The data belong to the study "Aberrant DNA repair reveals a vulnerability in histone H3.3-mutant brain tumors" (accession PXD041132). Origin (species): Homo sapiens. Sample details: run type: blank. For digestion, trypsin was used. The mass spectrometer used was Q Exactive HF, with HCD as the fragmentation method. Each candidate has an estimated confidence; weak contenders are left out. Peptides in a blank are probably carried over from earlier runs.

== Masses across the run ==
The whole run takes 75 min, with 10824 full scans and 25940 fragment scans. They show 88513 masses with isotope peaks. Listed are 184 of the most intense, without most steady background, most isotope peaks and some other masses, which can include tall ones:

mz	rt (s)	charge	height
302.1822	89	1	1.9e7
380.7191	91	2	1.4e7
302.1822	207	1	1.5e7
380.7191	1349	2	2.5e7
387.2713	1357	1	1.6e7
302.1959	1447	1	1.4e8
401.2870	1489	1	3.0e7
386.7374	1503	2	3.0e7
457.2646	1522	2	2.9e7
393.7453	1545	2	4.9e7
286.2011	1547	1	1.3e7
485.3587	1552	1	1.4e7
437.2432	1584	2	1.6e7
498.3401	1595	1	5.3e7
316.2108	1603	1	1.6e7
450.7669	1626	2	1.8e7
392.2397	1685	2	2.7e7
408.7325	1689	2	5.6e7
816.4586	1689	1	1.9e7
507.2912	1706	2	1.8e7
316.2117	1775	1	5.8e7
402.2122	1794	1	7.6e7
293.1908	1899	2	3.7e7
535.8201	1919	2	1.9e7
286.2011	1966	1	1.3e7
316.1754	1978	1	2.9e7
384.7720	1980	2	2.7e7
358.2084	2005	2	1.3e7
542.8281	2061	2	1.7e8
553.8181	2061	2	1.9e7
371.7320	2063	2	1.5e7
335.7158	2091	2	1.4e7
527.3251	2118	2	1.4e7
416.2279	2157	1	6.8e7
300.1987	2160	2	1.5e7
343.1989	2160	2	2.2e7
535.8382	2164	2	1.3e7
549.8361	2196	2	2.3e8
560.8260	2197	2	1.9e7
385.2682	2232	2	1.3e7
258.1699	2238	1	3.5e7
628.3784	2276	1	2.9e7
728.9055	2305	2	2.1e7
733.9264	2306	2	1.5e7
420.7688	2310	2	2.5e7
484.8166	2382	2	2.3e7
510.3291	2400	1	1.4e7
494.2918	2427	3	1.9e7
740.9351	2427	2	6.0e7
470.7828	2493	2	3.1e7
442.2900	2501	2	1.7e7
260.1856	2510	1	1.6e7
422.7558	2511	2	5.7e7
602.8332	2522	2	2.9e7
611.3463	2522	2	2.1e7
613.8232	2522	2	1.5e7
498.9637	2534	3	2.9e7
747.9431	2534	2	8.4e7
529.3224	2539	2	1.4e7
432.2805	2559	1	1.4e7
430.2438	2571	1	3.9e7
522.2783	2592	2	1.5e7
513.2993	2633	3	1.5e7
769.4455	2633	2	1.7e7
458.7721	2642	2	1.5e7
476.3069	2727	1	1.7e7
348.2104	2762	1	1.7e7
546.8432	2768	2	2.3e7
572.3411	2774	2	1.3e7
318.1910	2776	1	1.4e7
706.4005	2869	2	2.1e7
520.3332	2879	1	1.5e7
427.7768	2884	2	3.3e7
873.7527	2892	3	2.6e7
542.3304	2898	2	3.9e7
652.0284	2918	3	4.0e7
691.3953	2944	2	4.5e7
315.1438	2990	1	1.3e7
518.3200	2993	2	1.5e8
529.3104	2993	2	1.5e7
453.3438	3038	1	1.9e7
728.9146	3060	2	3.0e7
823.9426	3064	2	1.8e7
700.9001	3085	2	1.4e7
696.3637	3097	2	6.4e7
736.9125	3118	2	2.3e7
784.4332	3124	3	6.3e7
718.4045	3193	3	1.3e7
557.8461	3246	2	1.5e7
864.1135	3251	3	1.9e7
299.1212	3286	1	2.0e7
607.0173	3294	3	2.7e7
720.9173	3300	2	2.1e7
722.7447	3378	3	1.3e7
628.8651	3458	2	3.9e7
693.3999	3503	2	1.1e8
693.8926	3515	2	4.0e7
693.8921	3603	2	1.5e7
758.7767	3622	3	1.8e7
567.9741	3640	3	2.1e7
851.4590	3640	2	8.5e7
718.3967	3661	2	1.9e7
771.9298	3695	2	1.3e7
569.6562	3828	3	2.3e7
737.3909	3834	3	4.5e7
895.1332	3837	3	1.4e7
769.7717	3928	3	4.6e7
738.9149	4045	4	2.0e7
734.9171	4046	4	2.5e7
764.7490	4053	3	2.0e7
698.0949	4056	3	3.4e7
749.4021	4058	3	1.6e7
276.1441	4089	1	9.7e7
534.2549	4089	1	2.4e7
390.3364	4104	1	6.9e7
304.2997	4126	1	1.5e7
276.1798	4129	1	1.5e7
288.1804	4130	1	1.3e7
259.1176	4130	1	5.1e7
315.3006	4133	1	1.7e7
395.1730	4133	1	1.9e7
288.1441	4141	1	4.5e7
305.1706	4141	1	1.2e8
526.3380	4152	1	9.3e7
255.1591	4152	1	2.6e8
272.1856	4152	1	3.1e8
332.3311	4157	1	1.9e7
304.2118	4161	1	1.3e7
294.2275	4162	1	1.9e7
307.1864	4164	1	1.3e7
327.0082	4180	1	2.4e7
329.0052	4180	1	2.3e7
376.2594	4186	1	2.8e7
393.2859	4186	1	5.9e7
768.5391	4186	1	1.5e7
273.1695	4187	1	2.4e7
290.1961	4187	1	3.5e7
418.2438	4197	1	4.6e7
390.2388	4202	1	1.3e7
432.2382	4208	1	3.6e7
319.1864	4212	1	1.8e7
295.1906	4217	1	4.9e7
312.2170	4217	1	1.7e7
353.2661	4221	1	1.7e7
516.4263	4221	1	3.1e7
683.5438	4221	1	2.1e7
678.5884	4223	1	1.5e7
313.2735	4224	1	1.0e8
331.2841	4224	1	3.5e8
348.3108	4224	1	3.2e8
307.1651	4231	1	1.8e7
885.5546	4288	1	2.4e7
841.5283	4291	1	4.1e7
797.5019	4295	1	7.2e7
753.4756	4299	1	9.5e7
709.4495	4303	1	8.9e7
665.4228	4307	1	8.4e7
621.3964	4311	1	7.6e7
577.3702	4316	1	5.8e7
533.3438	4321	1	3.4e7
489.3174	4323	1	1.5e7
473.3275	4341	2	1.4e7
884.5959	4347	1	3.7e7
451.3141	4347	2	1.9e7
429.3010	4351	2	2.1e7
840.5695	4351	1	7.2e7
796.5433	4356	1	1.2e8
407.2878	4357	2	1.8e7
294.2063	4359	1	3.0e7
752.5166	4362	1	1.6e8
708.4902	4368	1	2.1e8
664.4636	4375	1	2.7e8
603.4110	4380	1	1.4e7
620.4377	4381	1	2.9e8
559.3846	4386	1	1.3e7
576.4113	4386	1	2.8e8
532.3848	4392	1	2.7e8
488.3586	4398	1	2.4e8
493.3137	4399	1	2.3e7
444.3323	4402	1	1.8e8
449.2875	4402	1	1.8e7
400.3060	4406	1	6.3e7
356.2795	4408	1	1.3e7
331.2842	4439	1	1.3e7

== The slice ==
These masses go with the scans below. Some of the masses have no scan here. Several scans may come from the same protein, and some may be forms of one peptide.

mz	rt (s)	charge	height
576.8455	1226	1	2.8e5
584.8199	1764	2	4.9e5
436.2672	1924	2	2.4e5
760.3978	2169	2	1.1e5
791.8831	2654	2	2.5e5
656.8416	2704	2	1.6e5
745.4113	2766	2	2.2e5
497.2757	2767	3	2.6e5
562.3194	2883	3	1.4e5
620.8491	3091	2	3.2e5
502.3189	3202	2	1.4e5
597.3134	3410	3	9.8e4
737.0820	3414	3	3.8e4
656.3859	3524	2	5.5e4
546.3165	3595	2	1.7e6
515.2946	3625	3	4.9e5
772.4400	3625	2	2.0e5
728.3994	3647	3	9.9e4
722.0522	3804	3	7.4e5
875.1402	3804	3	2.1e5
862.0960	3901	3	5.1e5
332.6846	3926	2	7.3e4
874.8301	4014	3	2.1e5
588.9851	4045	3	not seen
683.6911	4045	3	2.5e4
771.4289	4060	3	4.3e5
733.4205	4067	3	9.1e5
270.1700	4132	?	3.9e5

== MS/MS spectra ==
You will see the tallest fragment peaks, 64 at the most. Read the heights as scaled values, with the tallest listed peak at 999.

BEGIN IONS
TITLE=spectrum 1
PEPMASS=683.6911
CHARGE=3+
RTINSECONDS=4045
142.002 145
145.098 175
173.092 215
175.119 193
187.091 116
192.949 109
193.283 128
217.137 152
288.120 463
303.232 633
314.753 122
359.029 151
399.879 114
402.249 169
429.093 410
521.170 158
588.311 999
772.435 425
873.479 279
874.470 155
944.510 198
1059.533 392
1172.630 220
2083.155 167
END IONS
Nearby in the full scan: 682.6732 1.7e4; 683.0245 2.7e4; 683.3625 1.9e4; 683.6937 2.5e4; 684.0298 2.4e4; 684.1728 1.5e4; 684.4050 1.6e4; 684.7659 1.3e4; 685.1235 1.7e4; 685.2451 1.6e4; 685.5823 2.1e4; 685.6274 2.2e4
Fragment matches: {"a2": 145.098, "b2": 173.092, "y1": 175.119, "b3": 288.120, "y3": 402.249, "y5": 588.311, "y6": 772.435, "y7": 873.479, "y8": 944.510, "y10": 1172.630}
Possible identities:
#1 TADVIIMMLDATK[+56.0262]GEVQR as its M+2 isotope (confidence 0.90)

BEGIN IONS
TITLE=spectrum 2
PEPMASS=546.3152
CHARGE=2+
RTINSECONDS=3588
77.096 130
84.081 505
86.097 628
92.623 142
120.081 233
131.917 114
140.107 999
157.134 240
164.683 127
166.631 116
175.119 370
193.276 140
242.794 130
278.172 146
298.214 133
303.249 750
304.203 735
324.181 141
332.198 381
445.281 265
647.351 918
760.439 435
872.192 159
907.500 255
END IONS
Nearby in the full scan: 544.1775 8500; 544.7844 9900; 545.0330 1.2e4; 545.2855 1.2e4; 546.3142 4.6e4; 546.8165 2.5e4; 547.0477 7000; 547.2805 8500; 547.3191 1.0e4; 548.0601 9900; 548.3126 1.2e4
Fragment matches: no assignments
Possible identities: no peptide assigned

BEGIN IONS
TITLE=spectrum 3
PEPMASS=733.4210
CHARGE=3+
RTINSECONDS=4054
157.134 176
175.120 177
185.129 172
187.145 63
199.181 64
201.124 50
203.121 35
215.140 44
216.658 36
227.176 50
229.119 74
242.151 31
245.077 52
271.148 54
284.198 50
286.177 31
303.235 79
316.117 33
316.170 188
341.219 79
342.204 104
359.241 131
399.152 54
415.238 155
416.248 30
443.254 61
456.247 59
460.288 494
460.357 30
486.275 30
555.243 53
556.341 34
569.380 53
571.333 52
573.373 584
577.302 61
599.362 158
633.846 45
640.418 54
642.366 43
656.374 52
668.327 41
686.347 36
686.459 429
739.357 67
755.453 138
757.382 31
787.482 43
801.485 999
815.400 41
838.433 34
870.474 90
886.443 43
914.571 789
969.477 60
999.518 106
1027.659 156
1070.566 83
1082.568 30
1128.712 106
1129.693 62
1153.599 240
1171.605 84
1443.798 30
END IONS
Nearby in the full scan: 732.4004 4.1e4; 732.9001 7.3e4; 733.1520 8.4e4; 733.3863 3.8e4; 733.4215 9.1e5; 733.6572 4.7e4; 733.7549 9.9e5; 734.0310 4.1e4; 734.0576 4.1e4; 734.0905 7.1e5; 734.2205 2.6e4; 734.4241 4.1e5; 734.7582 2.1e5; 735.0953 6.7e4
Fragment matches: {"a2": 157.134, "y1": 175.120, "b2": 185.129, "TI-CO internal": 187.145, "II-CO internal": 199.181, "ID-CO internal": 201.124, "TI internal": 215.140, "II internal": 227.176, "ID internal": 229.119, "K[+56.0262]G internal": 242.151, "DE internal": 245.077, "VK[+56.0262] internal": 284.198, "TK[+56.0262] internal": 286.177, "DEA internal": 316.117, "b3": 316.170, "VK[+56.0262]G internal": 341.219, "IID internal": 342.204, "y2": 359.241, "b4": 415.238, "TIID internal": 443.254, "K[+56.0262]GVD internal": 456.247, "y3": 460.288, "y4-NH3": 556.341, "y4": 573.373, "b11-H2O++": 577.302, "b5": 599.362, "b12-H2O++": 633.846, "b6": 656.374, "y5": 686.459, "b7": 755.453, "y6": 801.485, "b8": 870.474, "y7": 914.571, "b9": 999.518, "y8": 1027.659, "b10": 1070.566, "y9": 1128.712, "b11-H2O": 1153.599, "b11": 1171.605, "y12": 1443.798}
Possible identities:
#1 AIMVK[+56.0262]GVDEATIIDILTK[+56.0262]R (confidence 0.90)

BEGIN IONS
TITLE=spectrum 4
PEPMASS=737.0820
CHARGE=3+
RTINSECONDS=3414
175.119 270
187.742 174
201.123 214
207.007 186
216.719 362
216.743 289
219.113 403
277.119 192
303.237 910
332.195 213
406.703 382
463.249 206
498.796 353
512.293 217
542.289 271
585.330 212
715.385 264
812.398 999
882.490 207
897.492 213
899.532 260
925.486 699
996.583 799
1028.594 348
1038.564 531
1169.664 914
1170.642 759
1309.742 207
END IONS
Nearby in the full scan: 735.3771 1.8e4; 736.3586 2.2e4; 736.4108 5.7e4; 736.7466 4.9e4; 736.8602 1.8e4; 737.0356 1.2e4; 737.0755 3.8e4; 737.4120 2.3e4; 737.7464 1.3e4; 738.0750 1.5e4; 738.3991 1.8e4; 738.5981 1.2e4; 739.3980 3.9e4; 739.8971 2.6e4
Fragment matches: no assignments
Possible identities: no peptide assigned

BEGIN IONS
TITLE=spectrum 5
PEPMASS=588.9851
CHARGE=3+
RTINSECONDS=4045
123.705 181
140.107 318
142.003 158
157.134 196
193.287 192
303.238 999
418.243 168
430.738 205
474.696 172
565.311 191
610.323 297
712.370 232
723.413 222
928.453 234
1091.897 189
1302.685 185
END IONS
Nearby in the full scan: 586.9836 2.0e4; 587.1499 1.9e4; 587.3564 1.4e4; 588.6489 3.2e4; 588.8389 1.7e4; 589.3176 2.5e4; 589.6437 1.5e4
Fragment matches: {"y4": 418.243, "y5": 565.311, "b5": 610.323, "y6": 712.370, "b6": 723.413, "y8": 928.453}
Possible identities:
#1 DPK[+56.0262]NVLITDFFGSVR as its M+1 isotope (confidence 0.40)
#2 something unlisted (confidence 0.60)

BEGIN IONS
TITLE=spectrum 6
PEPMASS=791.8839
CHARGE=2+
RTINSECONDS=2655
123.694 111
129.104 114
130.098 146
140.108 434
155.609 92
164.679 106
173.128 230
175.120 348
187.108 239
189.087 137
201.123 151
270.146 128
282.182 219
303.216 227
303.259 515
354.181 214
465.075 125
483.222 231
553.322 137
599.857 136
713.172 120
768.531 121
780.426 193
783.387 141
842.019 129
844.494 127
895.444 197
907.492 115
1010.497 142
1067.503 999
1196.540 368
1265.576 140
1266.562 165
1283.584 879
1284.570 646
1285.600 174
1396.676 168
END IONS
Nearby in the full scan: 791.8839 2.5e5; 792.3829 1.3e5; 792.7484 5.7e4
Fragment matches: {"SI-CO internal": 173.128, "y1": 175.120, "b2": 187.108, "SI internal": 201.123, "b3-H2O": 282.182, "y5": 780.426, "y6": 895.444, "y7": 1010.497, "y8": 1067.503, "y9": 1196.540, "y10-H2O": 1265.576, "y10-NH3": 1266.562, "y10": 1283.584, "y11": 1396.676}
Possible identities:
#1 VSISEGDDK[+72.0211]IEYR (confidence 0.75)
#2 something unlisted (confidence 0.25)

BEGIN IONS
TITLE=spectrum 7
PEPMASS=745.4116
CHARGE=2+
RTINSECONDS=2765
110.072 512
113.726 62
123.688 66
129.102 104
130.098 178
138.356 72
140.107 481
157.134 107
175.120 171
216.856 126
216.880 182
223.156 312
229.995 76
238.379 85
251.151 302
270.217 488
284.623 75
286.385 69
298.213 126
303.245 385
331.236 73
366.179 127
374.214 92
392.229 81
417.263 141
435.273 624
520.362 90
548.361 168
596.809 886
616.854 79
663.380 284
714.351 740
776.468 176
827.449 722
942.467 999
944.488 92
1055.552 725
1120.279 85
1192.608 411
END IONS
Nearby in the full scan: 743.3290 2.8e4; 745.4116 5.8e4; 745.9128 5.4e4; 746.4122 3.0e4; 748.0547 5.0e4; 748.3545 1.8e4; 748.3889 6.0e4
Fragment matches: {"imm H": 110.072, "a1": 157.134, "y1": 175.120, "IH-CO internal": 223.156, "IH internal": 251.151, "a2": 270.217, "b2": 298.213, "HID internal": 366.179, "y3": 374.214, "b3-H2O": 417.263, "b3": 435.273, "a4": 520.362, "b4": 548.361, "y10++": 596.809, "b5": 663.380, "y6": 714.351, "b6": 776.468, "y8": 942.467, "y9": 1055.552, "y10": 1192.608}
Possible identities:
#1 K[+56.0262]IHIDLPNEQAR (confidence 0.85)
#2 something unlisted (confidence 0.15)

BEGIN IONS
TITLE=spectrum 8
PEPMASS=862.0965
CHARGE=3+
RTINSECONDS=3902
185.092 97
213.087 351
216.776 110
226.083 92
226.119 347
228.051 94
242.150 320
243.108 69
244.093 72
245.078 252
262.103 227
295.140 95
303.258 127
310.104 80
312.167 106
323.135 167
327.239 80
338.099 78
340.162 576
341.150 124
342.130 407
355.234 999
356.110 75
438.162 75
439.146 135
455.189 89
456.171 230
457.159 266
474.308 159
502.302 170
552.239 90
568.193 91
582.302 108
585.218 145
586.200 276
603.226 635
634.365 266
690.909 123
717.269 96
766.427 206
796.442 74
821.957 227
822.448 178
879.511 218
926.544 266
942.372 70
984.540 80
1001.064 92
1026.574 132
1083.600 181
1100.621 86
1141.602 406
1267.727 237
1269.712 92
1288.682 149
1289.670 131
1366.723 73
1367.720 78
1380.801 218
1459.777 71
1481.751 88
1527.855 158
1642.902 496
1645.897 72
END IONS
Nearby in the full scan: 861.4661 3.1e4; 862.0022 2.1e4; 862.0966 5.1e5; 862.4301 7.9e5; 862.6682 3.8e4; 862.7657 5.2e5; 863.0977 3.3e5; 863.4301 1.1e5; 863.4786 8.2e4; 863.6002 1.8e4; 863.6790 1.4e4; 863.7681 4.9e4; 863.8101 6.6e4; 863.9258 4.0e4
Fragment matches: {"DP-CO internal": 185.092, "DP internal": 213.087, "PQ internal": 226.119, "b2": 242.150, "QN internal": 243.108, "y2-H2O": 244.093, "y2-NH3": 245.078, "y2": 262.103, "a3": 327.239, "PQN internal": 340.162, "PDE internal": 342.130, "b3": 355.234, "DPQN internal": 455.189, "NPDE internal": 456.171, "a4": 474.308, "b4": 502.302, "PQNPD internal": 552.239, "PFTHV internal": 582.302, "y5-H2O": 585.218, "y5-NH3": 586.200, "y5": 603.226, "b10++": 634.365, "b11++": 690.909, "y6": 717.269, "PFTHVK[+56.0262] internal": 766.427, "b13++": 821.957, "y8": 942.372, "b8": 984.540, "b9": 1083.600, "b10": 1267.727, "b11": 1380.801, "b12": 1527.855, "b13": 1642.902}
Possible identities:
#1 K[+56.0262]GLFPFTHVK[+56.0262]IFDPQNPDENE (confidence 0.70)
#2 [+56.0262]-KGLFPFTHVK[+56.0262]IFDPQNPDENE (confidence 0.15)
Positional isomers that this scan does not fully resolve.

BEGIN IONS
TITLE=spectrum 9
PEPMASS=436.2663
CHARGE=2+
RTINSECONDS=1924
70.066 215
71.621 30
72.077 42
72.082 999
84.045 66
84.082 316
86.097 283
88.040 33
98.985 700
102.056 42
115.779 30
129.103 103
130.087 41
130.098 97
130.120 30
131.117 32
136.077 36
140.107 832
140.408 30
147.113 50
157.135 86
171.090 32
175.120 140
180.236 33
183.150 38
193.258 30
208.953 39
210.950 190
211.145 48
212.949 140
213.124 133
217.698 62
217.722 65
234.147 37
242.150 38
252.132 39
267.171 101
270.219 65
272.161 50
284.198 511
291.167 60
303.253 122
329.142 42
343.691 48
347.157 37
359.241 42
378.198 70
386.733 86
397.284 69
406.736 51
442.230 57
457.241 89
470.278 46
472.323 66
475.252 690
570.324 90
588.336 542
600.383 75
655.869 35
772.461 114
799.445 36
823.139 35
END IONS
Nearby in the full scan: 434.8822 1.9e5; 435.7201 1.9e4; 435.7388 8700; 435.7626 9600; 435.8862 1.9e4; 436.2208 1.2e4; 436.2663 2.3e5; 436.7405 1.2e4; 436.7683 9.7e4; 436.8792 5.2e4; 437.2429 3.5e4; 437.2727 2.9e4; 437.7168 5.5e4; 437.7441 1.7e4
Fragment matches: {"imm P": 70.066, "imm V": 72.082, "imm K-NH3": 84.082, "imm L/I": 86.097, "y1-H2O": 129.103, "y1-NH3": 130.087, "y1": 147.113, "LP-CO internal": 183.150, "LP internal": 211.145, "y2": 234.147, "b2-NH3": 267.171, "b2": 284.198, "y3": 291.167, "y4": 378.198, "y7++": 386.733, "b3": 397.284, "y5-H2O": 457.241, "y5": 475.252, "y6-H2O": 570.324, "y6": 588.336, "y7": 772.461}
Possible identities:
#1 VK[+56.0262]LPSGSK (confidence 0.90)

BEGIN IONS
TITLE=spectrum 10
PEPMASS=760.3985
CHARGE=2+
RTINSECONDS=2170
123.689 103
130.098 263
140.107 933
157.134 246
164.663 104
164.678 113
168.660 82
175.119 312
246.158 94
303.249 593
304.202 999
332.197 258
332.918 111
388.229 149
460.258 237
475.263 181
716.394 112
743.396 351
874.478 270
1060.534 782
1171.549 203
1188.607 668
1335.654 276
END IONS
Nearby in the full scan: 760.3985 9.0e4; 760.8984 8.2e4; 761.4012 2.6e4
Fragment matches: {"a1": 157.134, "y1": 175.119, "y2": 246.158, "a2": 304.202, "b2": 332.197, "y4": 388.229, "b3": 460.258, "y5": 475.263, "y7-NH3": 743.396, "y8": 874.478, "y10": 1060.534, "y11-NH3": 1171.549, "y11": 1188.607, "y12": 1335.654}
Possible identities:
#1 [+56.0262]-KFQGENTK[+56.0262]SAAAR (confidence 0.45)
#2 K[+56.0262]FQGENTK[+56.0262]SAAAR (confidence 0.45)
Positional isomers that this scan does not fully resolve.

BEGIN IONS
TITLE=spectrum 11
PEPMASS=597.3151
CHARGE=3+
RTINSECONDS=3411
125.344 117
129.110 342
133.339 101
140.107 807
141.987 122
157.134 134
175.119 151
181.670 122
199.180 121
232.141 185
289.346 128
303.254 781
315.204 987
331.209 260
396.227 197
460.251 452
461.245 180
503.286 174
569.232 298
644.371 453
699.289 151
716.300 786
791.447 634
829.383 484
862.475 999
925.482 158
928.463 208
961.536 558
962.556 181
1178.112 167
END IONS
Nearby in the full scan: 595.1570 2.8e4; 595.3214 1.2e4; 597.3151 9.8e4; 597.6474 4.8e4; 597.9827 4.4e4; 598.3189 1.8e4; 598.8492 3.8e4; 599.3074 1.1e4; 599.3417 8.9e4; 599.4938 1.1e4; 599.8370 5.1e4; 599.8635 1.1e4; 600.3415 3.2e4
Fragment matches: {"y1": 175.119, "y2": 232.141, "y3": 331.209, "y6++": 396.227, "y4": 460.251, "b5": 569.232, "y5": 644.371, "b6": 716.300, "y6": 791.447, "b7": 829.383, "y7": 862.475, "b8": 928.463, "y8": 961.536}
Possible identities:
#1 THSDQFLVAFK[+56.0262]EVGR (confidence 0.90)

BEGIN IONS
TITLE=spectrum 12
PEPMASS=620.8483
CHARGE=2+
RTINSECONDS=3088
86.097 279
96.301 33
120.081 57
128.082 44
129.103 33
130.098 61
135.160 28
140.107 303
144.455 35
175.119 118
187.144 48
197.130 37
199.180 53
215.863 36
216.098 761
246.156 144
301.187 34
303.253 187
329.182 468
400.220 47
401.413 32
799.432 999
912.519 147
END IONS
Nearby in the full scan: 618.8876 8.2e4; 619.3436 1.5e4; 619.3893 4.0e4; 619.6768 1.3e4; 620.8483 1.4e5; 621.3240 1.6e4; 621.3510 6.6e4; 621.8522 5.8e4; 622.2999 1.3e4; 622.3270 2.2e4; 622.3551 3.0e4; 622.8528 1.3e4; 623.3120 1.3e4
Fragment matches: {"imm L/I": 86.097, "y1": 175.119, "PV internal": 197.130, "b2": 216.098, "y2": 246.156, "a3": 301.187, "b3": 329.182, "y7++": 400.220, "y7": 799.432, "y8": 912.519}
Possible identities:
#1 TNIIPVIEDAR (confidence 0.75)
#2 TNIIPVLEDAR (confidence 0.25)
These differ only by I and L, which have the same mass.

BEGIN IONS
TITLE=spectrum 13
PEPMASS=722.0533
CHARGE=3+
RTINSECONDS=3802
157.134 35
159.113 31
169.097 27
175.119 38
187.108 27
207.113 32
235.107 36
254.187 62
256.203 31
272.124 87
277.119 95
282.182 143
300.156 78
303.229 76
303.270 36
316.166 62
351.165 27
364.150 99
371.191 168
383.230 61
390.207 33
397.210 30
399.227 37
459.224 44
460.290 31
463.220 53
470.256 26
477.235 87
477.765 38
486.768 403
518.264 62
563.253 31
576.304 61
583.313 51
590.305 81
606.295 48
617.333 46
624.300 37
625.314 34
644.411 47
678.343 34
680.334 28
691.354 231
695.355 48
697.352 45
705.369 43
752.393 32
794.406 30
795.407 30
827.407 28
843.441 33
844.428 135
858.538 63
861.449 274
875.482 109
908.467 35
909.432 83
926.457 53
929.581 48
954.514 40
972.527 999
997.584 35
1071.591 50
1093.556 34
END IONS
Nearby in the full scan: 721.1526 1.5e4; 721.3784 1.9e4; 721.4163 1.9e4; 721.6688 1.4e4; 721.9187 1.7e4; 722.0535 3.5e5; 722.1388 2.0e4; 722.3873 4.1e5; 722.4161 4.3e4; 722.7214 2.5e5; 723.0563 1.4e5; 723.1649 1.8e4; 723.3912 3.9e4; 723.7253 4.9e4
Fragment matches: no assignments
Possible identities: no peptide assigned

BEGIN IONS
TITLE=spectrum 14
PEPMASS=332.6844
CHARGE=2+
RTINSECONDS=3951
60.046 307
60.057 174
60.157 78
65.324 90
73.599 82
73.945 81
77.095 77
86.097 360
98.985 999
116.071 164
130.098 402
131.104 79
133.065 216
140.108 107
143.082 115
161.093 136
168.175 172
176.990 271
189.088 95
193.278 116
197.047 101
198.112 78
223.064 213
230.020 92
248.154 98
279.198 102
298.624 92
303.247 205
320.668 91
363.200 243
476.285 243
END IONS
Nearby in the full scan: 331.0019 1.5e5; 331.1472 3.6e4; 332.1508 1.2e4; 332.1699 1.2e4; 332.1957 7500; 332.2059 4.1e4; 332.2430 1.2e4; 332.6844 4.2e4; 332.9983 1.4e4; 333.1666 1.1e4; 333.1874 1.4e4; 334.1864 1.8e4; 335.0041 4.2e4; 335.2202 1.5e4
Fragment matches: no assignments
Possible identities: not identified

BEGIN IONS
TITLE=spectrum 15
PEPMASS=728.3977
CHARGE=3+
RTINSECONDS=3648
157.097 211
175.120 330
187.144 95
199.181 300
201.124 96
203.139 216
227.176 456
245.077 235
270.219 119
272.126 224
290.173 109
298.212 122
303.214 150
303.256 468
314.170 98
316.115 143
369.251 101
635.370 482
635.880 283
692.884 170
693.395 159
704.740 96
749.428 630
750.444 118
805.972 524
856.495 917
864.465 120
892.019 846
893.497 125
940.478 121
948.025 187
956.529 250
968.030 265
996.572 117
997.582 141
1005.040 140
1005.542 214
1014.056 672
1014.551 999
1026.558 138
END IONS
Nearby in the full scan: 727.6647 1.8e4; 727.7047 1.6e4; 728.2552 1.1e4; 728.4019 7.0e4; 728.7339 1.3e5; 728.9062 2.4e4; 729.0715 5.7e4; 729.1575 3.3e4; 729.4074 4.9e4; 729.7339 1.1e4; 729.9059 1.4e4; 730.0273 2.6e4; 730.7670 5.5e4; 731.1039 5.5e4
Fragment matches: {"b2": 157.097, "y1": 175.120, "II-CO internal": 199.181, "II internal": 227.176, "DE internal": 245.077, "b3": 272.126, "DEA internal": 316.115, "y10++": 635.370, "y11++": 692.884, "y12++": 749.428, "y13++": 805.972, "y14++": 856.495, "y15++": 892.019, "y16-NH3++": 948.025, "y16++": 956.529, "b18++": 1005.040, "y17-NH3++": 1005.542, "y17++": 1014.056, "y17++ isotope": 1014.551, "y8-NH3": 1026.558}
Possible identities:
#1 GVDEATIIDILTK[+56.0262]RNNAQR (confidence 0.65)
#2 something unlisted (confidence 0.35)

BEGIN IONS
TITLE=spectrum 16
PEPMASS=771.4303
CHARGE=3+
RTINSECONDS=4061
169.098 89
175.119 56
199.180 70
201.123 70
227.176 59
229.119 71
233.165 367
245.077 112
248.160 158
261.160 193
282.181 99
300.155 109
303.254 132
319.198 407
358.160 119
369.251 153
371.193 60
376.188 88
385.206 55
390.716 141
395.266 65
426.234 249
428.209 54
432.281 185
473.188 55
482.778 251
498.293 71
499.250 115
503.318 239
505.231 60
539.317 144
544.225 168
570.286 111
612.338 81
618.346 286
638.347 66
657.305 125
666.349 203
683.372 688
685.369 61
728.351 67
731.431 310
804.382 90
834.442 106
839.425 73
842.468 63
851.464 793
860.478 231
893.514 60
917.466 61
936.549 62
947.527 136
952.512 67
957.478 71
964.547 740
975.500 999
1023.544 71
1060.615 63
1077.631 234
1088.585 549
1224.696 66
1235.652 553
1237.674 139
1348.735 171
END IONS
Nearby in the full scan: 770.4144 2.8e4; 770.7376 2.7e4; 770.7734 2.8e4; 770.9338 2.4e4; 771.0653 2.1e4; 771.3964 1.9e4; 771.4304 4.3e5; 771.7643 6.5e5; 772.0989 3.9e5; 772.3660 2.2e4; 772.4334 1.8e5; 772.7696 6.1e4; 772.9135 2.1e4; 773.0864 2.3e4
Fragment matches: {"AP internal": 169.098, "II-CO internal": 199.180, "ID-CO internal": 201.123, "II internal": 227.176, "ID internal": 229.119, "IF-CO internal": 233.165, "DE internal": 245.077, "y2": 248.160, "IF internal": 261.160, "PAI internal": 282.181, "IDA internal": 300.155, "y3": 319.198, "IDE internal": 358.160, "b3": 369.251, "DAIA internal": 371.193, "FID internal": 376.188, "AK[+56.0262]E internal": 385.206, "b7++": 390.716, "PAII internal": 395.266, "b8++": 426.234, "y4": 432.281, "DEID internal": 473.188, "b9++": 482.778, "b4": 498.293, "AK[+56.0262]EN internal": 499.250, "y5": 503.318, "FIDE internal": 505.231, "b10++": 539.317, "b5": 612.338, "y6": 618.346, "b6-NH3": 666.349, "b6": 683.372, "y7": 731.431, "b8-NH3": 834.442, "y8-H2O": 842.468, "b8": 851.464, "y8": 860.478, "a9": 936.549, "b9-NH3": 947.527, "b9": 964.547, "y9": 975.500, "b10": 1077.631, "y10": 1088.585, "b11": 1224.696, "y11": 1235.652, "y12": 1348.735}
Possible identities:
#1 LAK[+56.0262]ENAPAIIFIDEIDAIATK (confidence 0.65)
#2 something unlisted (confidence 0.35)

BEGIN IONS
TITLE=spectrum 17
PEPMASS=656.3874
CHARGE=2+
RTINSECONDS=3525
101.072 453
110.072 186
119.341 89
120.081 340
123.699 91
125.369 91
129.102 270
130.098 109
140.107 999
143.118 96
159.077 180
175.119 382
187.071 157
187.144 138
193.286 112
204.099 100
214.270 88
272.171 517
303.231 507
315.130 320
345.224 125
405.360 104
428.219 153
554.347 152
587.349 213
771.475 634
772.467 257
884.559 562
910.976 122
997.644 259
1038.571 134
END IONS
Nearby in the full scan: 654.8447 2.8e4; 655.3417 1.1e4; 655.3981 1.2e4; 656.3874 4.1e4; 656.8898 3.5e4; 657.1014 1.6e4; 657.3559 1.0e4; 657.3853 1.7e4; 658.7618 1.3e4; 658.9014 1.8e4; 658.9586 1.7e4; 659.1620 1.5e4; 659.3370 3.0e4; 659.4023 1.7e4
Fragment matches: {"imm Q": 101.072, "a2": 159.077, "y1": 175.119, "b2": 187.071, "b3": 315.130, "y3": 345.224, "b4": 428.219, "y9-H2O++": 554.347, "y5": 587.349, "y6": 771.475, "y7": 884.559, "y8": 997.644}
Possible identities:
#1 DAQLIK[+56.0262]ELGLR (confidence 0.90)

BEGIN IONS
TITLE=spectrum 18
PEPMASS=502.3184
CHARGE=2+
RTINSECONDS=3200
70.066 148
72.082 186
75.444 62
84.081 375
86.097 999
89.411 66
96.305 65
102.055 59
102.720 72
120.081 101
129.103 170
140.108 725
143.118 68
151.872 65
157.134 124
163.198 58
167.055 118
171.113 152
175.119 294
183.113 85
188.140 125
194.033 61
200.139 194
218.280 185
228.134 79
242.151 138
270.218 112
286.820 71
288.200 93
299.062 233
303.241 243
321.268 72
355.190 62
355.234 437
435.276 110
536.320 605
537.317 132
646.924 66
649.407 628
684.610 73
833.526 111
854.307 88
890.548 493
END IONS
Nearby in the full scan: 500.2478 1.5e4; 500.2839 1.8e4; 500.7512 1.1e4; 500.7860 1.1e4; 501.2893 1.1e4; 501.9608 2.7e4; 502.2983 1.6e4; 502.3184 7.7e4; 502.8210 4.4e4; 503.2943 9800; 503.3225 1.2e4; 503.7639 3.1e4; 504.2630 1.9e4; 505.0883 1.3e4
Fragment matches: {"imm L/I": 86.097, "imm F": 120.081, "a2": 143.118, "b2": 171.113, "y1": 175.119, "GK[+56.0262] internal": 242.151, "y2": 288.200, "b3": 355.234, "y3": 435.276, "y4": 536.320, "y5": 649.407, "y6": 833.526, "y7": 890.548}
Possible identities:
#1 LGK[+56.0262]ITFIR (confidence 0.90)

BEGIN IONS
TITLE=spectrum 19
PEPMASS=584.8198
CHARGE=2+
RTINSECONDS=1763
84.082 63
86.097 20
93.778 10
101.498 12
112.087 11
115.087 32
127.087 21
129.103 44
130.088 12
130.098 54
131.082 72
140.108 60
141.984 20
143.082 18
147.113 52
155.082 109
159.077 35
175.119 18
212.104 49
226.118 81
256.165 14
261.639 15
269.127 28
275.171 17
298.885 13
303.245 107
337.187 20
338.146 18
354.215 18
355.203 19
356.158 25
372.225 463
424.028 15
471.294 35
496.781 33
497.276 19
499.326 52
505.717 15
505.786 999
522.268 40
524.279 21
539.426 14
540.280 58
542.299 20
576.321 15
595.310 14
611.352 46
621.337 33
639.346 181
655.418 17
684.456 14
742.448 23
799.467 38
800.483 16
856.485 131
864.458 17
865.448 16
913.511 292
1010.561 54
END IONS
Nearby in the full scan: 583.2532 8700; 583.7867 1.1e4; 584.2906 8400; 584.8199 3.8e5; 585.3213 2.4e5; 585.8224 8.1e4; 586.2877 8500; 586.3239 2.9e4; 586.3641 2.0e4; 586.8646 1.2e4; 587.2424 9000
Fragment matches: {"imm K-NH3": 84.082, "PG-CO internal": 127.087, "y1-H2O": 129.103, "y1-NH3": 130.088, "a2": 131.082, "y1": 147.113, "PG internal": 155.082, "b2": 159.077, "PGG internal": 212.104, "PQ internal": 226.118, "PGGG internal": 269.127, "y2": 275.171, "y3-H2O": 354.215, "PGGGS internal": 356.158, "y3": 372.225, "y4": 471.294, "y10-H2O++": 496.781, "y10-NH3++": 497.276, "y10++": 505.786, "PGGGSK[+56.0262] internal": 540.280, "y5": 655.418, "y6": 742.448, "y7": 799.467, "y8": 856.485, "y9": 913.511, "y10": 1010.561}
Possible identities:
#1 SAPGGGSK[+56.0262]VPQK (confidence 0.90)

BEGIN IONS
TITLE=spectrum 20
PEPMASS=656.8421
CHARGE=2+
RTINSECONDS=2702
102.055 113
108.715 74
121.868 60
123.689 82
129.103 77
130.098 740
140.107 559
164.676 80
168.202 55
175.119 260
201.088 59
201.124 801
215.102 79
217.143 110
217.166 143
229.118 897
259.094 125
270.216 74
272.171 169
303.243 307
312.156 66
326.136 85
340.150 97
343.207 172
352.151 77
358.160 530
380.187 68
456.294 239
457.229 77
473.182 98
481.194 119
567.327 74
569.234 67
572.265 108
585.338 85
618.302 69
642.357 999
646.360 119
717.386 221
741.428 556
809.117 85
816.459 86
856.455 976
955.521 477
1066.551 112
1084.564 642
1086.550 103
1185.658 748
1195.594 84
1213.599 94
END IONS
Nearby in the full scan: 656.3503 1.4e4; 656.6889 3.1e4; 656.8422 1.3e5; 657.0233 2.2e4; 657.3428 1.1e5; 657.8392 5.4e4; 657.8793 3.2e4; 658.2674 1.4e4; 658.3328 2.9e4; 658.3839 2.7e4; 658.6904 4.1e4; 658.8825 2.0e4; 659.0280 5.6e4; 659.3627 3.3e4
Fragment matches: {"imm E": 102.055, "y1": 175.119, "a2": 201.124, "VD internal": 215.102, "b2": 229.118, "EE internal": 259.094, "y2": 272.171, "b3-H2O": 340.150, "y3": 343.207, "b3": 358.160, "y4": 456.294, "b4": 457.229, "y5-H2O": 567.327, "y5": 585.338, "y6": 642.357, "y7": 741.428, "y8": 856.455, "y9": 955.521, "y10-H2O": 1066.551, "y10": 1084.564, "y11-H2O": 1195.594, "y11": 1213.599}
Possible identities:
#1 VEEVDVGEIAPR (confidence 0.99)

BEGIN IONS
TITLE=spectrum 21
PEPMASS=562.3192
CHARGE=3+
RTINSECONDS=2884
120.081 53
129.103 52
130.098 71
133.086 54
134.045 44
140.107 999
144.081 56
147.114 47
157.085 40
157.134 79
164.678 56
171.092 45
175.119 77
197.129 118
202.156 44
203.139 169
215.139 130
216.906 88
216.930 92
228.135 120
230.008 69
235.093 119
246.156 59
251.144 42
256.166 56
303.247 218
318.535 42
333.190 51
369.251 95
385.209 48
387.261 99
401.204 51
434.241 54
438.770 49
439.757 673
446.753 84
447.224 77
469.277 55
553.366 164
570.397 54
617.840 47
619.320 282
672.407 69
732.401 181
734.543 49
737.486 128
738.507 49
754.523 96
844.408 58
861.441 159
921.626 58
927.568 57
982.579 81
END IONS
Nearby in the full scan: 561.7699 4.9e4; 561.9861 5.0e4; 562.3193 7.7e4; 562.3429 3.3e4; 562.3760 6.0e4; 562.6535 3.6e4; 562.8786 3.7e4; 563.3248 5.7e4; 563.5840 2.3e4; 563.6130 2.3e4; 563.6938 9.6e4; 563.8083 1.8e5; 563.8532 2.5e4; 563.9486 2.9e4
Fragment matches: {"y1": 175.119, "b2": 228.135, "y3": 333.190, "y4": 434.241, "b4": 469.277, "y6": 619.320, "y7": 732.401, "y8-NH3": 844.408, "y8": 861.441}
Possible identities:
#1 VQQLVAK[+56.0262]ELGQTGTR as its M+1 isotope (confidence 0.90)

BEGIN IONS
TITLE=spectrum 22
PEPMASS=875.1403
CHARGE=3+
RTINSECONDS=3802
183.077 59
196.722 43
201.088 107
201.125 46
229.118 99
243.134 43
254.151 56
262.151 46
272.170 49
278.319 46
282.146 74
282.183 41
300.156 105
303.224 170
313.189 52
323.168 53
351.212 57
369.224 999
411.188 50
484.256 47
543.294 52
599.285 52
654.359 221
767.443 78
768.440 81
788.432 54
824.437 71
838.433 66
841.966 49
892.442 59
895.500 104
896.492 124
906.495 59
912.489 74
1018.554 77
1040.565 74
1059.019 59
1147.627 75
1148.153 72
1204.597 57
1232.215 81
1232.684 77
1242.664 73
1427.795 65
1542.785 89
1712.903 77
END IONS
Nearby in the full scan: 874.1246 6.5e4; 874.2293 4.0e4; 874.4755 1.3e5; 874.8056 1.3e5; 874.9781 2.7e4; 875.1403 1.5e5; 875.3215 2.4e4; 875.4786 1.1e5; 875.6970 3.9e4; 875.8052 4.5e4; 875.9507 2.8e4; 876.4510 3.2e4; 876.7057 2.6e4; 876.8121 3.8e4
Fragment matches: {"b2-H2O": 183.077, "b2": 201.088, "VE-CO internal": 201.125, "VE internal": 229.118, "EL internal": 243.134, "y2": 272.170, "b3-H2O": 282.146, "b3": 300.156, "K[+56.0262]Q internal": 313.189, "y3-H2O": 351.212, "y3": 369.224, "b4-H2O": 411.188, "y4": 484.256, "y6": 654.359, "y7": 767.443, "y7 isotope": 768.440, "y8": 895.500, "y17++": 1040.565, "b13": 1542.785}
Possible identities:
#1 EAVELPLTHFELYK[+56.0262]QIGIDPPR as its M+2 isotope (confidence 0.90)

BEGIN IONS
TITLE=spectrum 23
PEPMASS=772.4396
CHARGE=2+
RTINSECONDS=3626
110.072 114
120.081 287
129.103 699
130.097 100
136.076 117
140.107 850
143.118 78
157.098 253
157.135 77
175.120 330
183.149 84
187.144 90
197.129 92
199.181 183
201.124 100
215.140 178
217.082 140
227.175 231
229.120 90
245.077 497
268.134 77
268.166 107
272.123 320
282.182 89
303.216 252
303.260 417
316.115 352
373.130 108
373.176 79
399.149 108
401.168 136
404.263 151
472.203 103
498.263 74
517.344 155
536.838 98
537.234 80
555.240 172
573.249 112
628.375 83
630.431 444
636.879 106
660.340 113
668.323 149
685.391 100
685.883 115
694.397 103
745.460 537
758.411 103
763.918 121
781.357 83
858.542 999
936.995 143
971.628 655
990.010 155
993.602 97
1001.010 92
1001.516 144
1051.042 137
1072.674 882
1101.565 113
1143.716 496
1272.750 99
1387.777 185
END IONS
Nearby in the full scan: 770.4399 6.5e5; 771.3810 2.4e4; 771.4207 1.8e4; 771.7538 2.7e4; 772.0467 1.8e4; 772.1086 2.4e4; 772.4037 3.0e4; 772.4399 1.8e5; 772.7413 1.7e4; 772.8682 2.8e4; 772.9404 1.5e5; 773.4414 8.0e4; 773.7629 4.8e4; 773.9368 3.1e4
Fragment matches: {"a2": 129.103, "b2": 157.098, "y1": 175.120, "TI-CO internal": 187.144, "TI-H2O internal": 197.129, "II-CO internal": 199.181, "ID-CO internal": 201.124, "TI internal": 215.140, "DE-CO internal": 217.082, "II internal": 227.175, "ID internal": 229.120, "DE internal": 245.077, "b3": 272.123, "y2": 303.216, "DEA internal": 316.115, "a4": 373.176, "b4": 401.168, "y3": 404.263, "b5": 472.203, "y4": 517.344, "y9++": 536.838, "b6-H2O": 555.240, "b6": 573.249, "y11-NH3++": 628.375, "y5": 630.431, "y11++": 636.879, "b7-H2O": 668.323, "b13++": 685.391, "y12-NH3++": 685.883, "y12++": 694.397, "y6": 745.460, "precursor-NH3++": 763.918, "y7": 858.542, "y8": 971.628, "y9": 1072.674, "y10": 1143.716, "y11": 1272.750, "y12": 1387.777}
Possible identities:
#1 GVDEATIIDILTKR (confidence 0.99)

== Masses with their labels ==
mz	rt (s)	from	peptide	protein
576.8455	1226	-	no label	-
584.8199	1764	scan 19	SAPGGGSK[+56.0262]VPQK	NPM1
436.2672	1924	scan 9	VK[+56.0262]LPSGSK	RPL8
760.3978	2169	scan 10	[+56.0262]-KFQGENTK[+56.0262]SAAAR (site uncertain)	CCDC124
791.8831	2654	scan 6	VSISEGDDK[+72.0211]IEYR (uncertain)	FBL, if the peptide is right
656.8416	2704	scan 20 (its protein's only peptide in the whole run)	VEEVDVGEIAPR	AIMP1 (rests on one peptide)
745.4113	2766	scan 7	K[+56.0262]IHIDLPNEQAR	PSMC6
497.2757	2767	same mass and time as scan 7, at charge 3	K[+56.0262]IHIDLPNEQAR	PSMC6
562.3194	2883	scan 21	VQQLVAK[+56.0262]ELGQTGTR as its M+1 isotope	AUP1
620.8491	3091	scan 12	TNIIPVIEDAR (I or L uncertain)	FBL (or a close relative)
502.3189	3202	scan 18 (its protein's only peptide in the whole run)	LGK[+56.0262]ITFIR	UFD1 (rests on one peptide)
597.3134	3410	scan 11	THSDQFLVAFK[+56.0262]EVGR	ATP5F1C
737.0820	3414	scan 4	no label	-
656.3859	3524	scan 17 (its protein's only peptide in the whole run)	DAQLIK[+56.0262]ELGLR	ETHE1 (rests on one peptide)
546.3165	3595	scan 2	no label	-
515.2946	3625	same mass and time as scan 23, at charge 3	GVDEATIIDILTKR	ANXA1
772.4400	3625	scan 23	GVDEATIIDILTKR	ANXA1
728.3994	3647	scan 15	GVDEATIIDILTK[+56.0262]RNNAQR (uncertain)	ANXA1, if the peptide is right
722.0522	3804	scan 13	no label	-
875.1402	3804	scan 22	EAVELPLTHFELYK[+56.0262]QIGIDPPR as its M+2 isotope	PSMC4
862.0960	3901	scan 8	K[+56.0262]GLFPFTHVK[+56.0262]IFDPQNPDENE (site uncertain)	CRKL
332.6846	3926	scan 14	no label	-
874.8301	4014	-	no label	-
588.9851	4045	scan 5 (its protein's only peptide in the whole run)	DPK[+56.0262]NVLITDFFGSVR as its M+1 isotope (only a guess)	PIGK, if the peptide is right (rests on one peptide)
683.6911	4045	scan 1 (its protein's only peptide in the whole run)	TADVIIMMLDATK[+56.0262]GEVQR as its M+2 isotope	DRG2 (rests on one peptide)
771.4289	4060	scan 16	LAK[+56.0262]ENAPAIIFIDEIDAIATK (uncertain)	PSMC4, if the peptide is right
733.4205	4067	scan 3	AIMVK[+56.0262]GVDEATIIDILTK[+56.0262]R	ANXA1
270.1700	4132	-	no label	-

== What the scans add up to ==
- Scans 3 and 23: 2 peptides of Annexin A1 (ANXA1, P04083). These scans cover residues 54-72 of its 346 residues. Scan 15 may belong here too.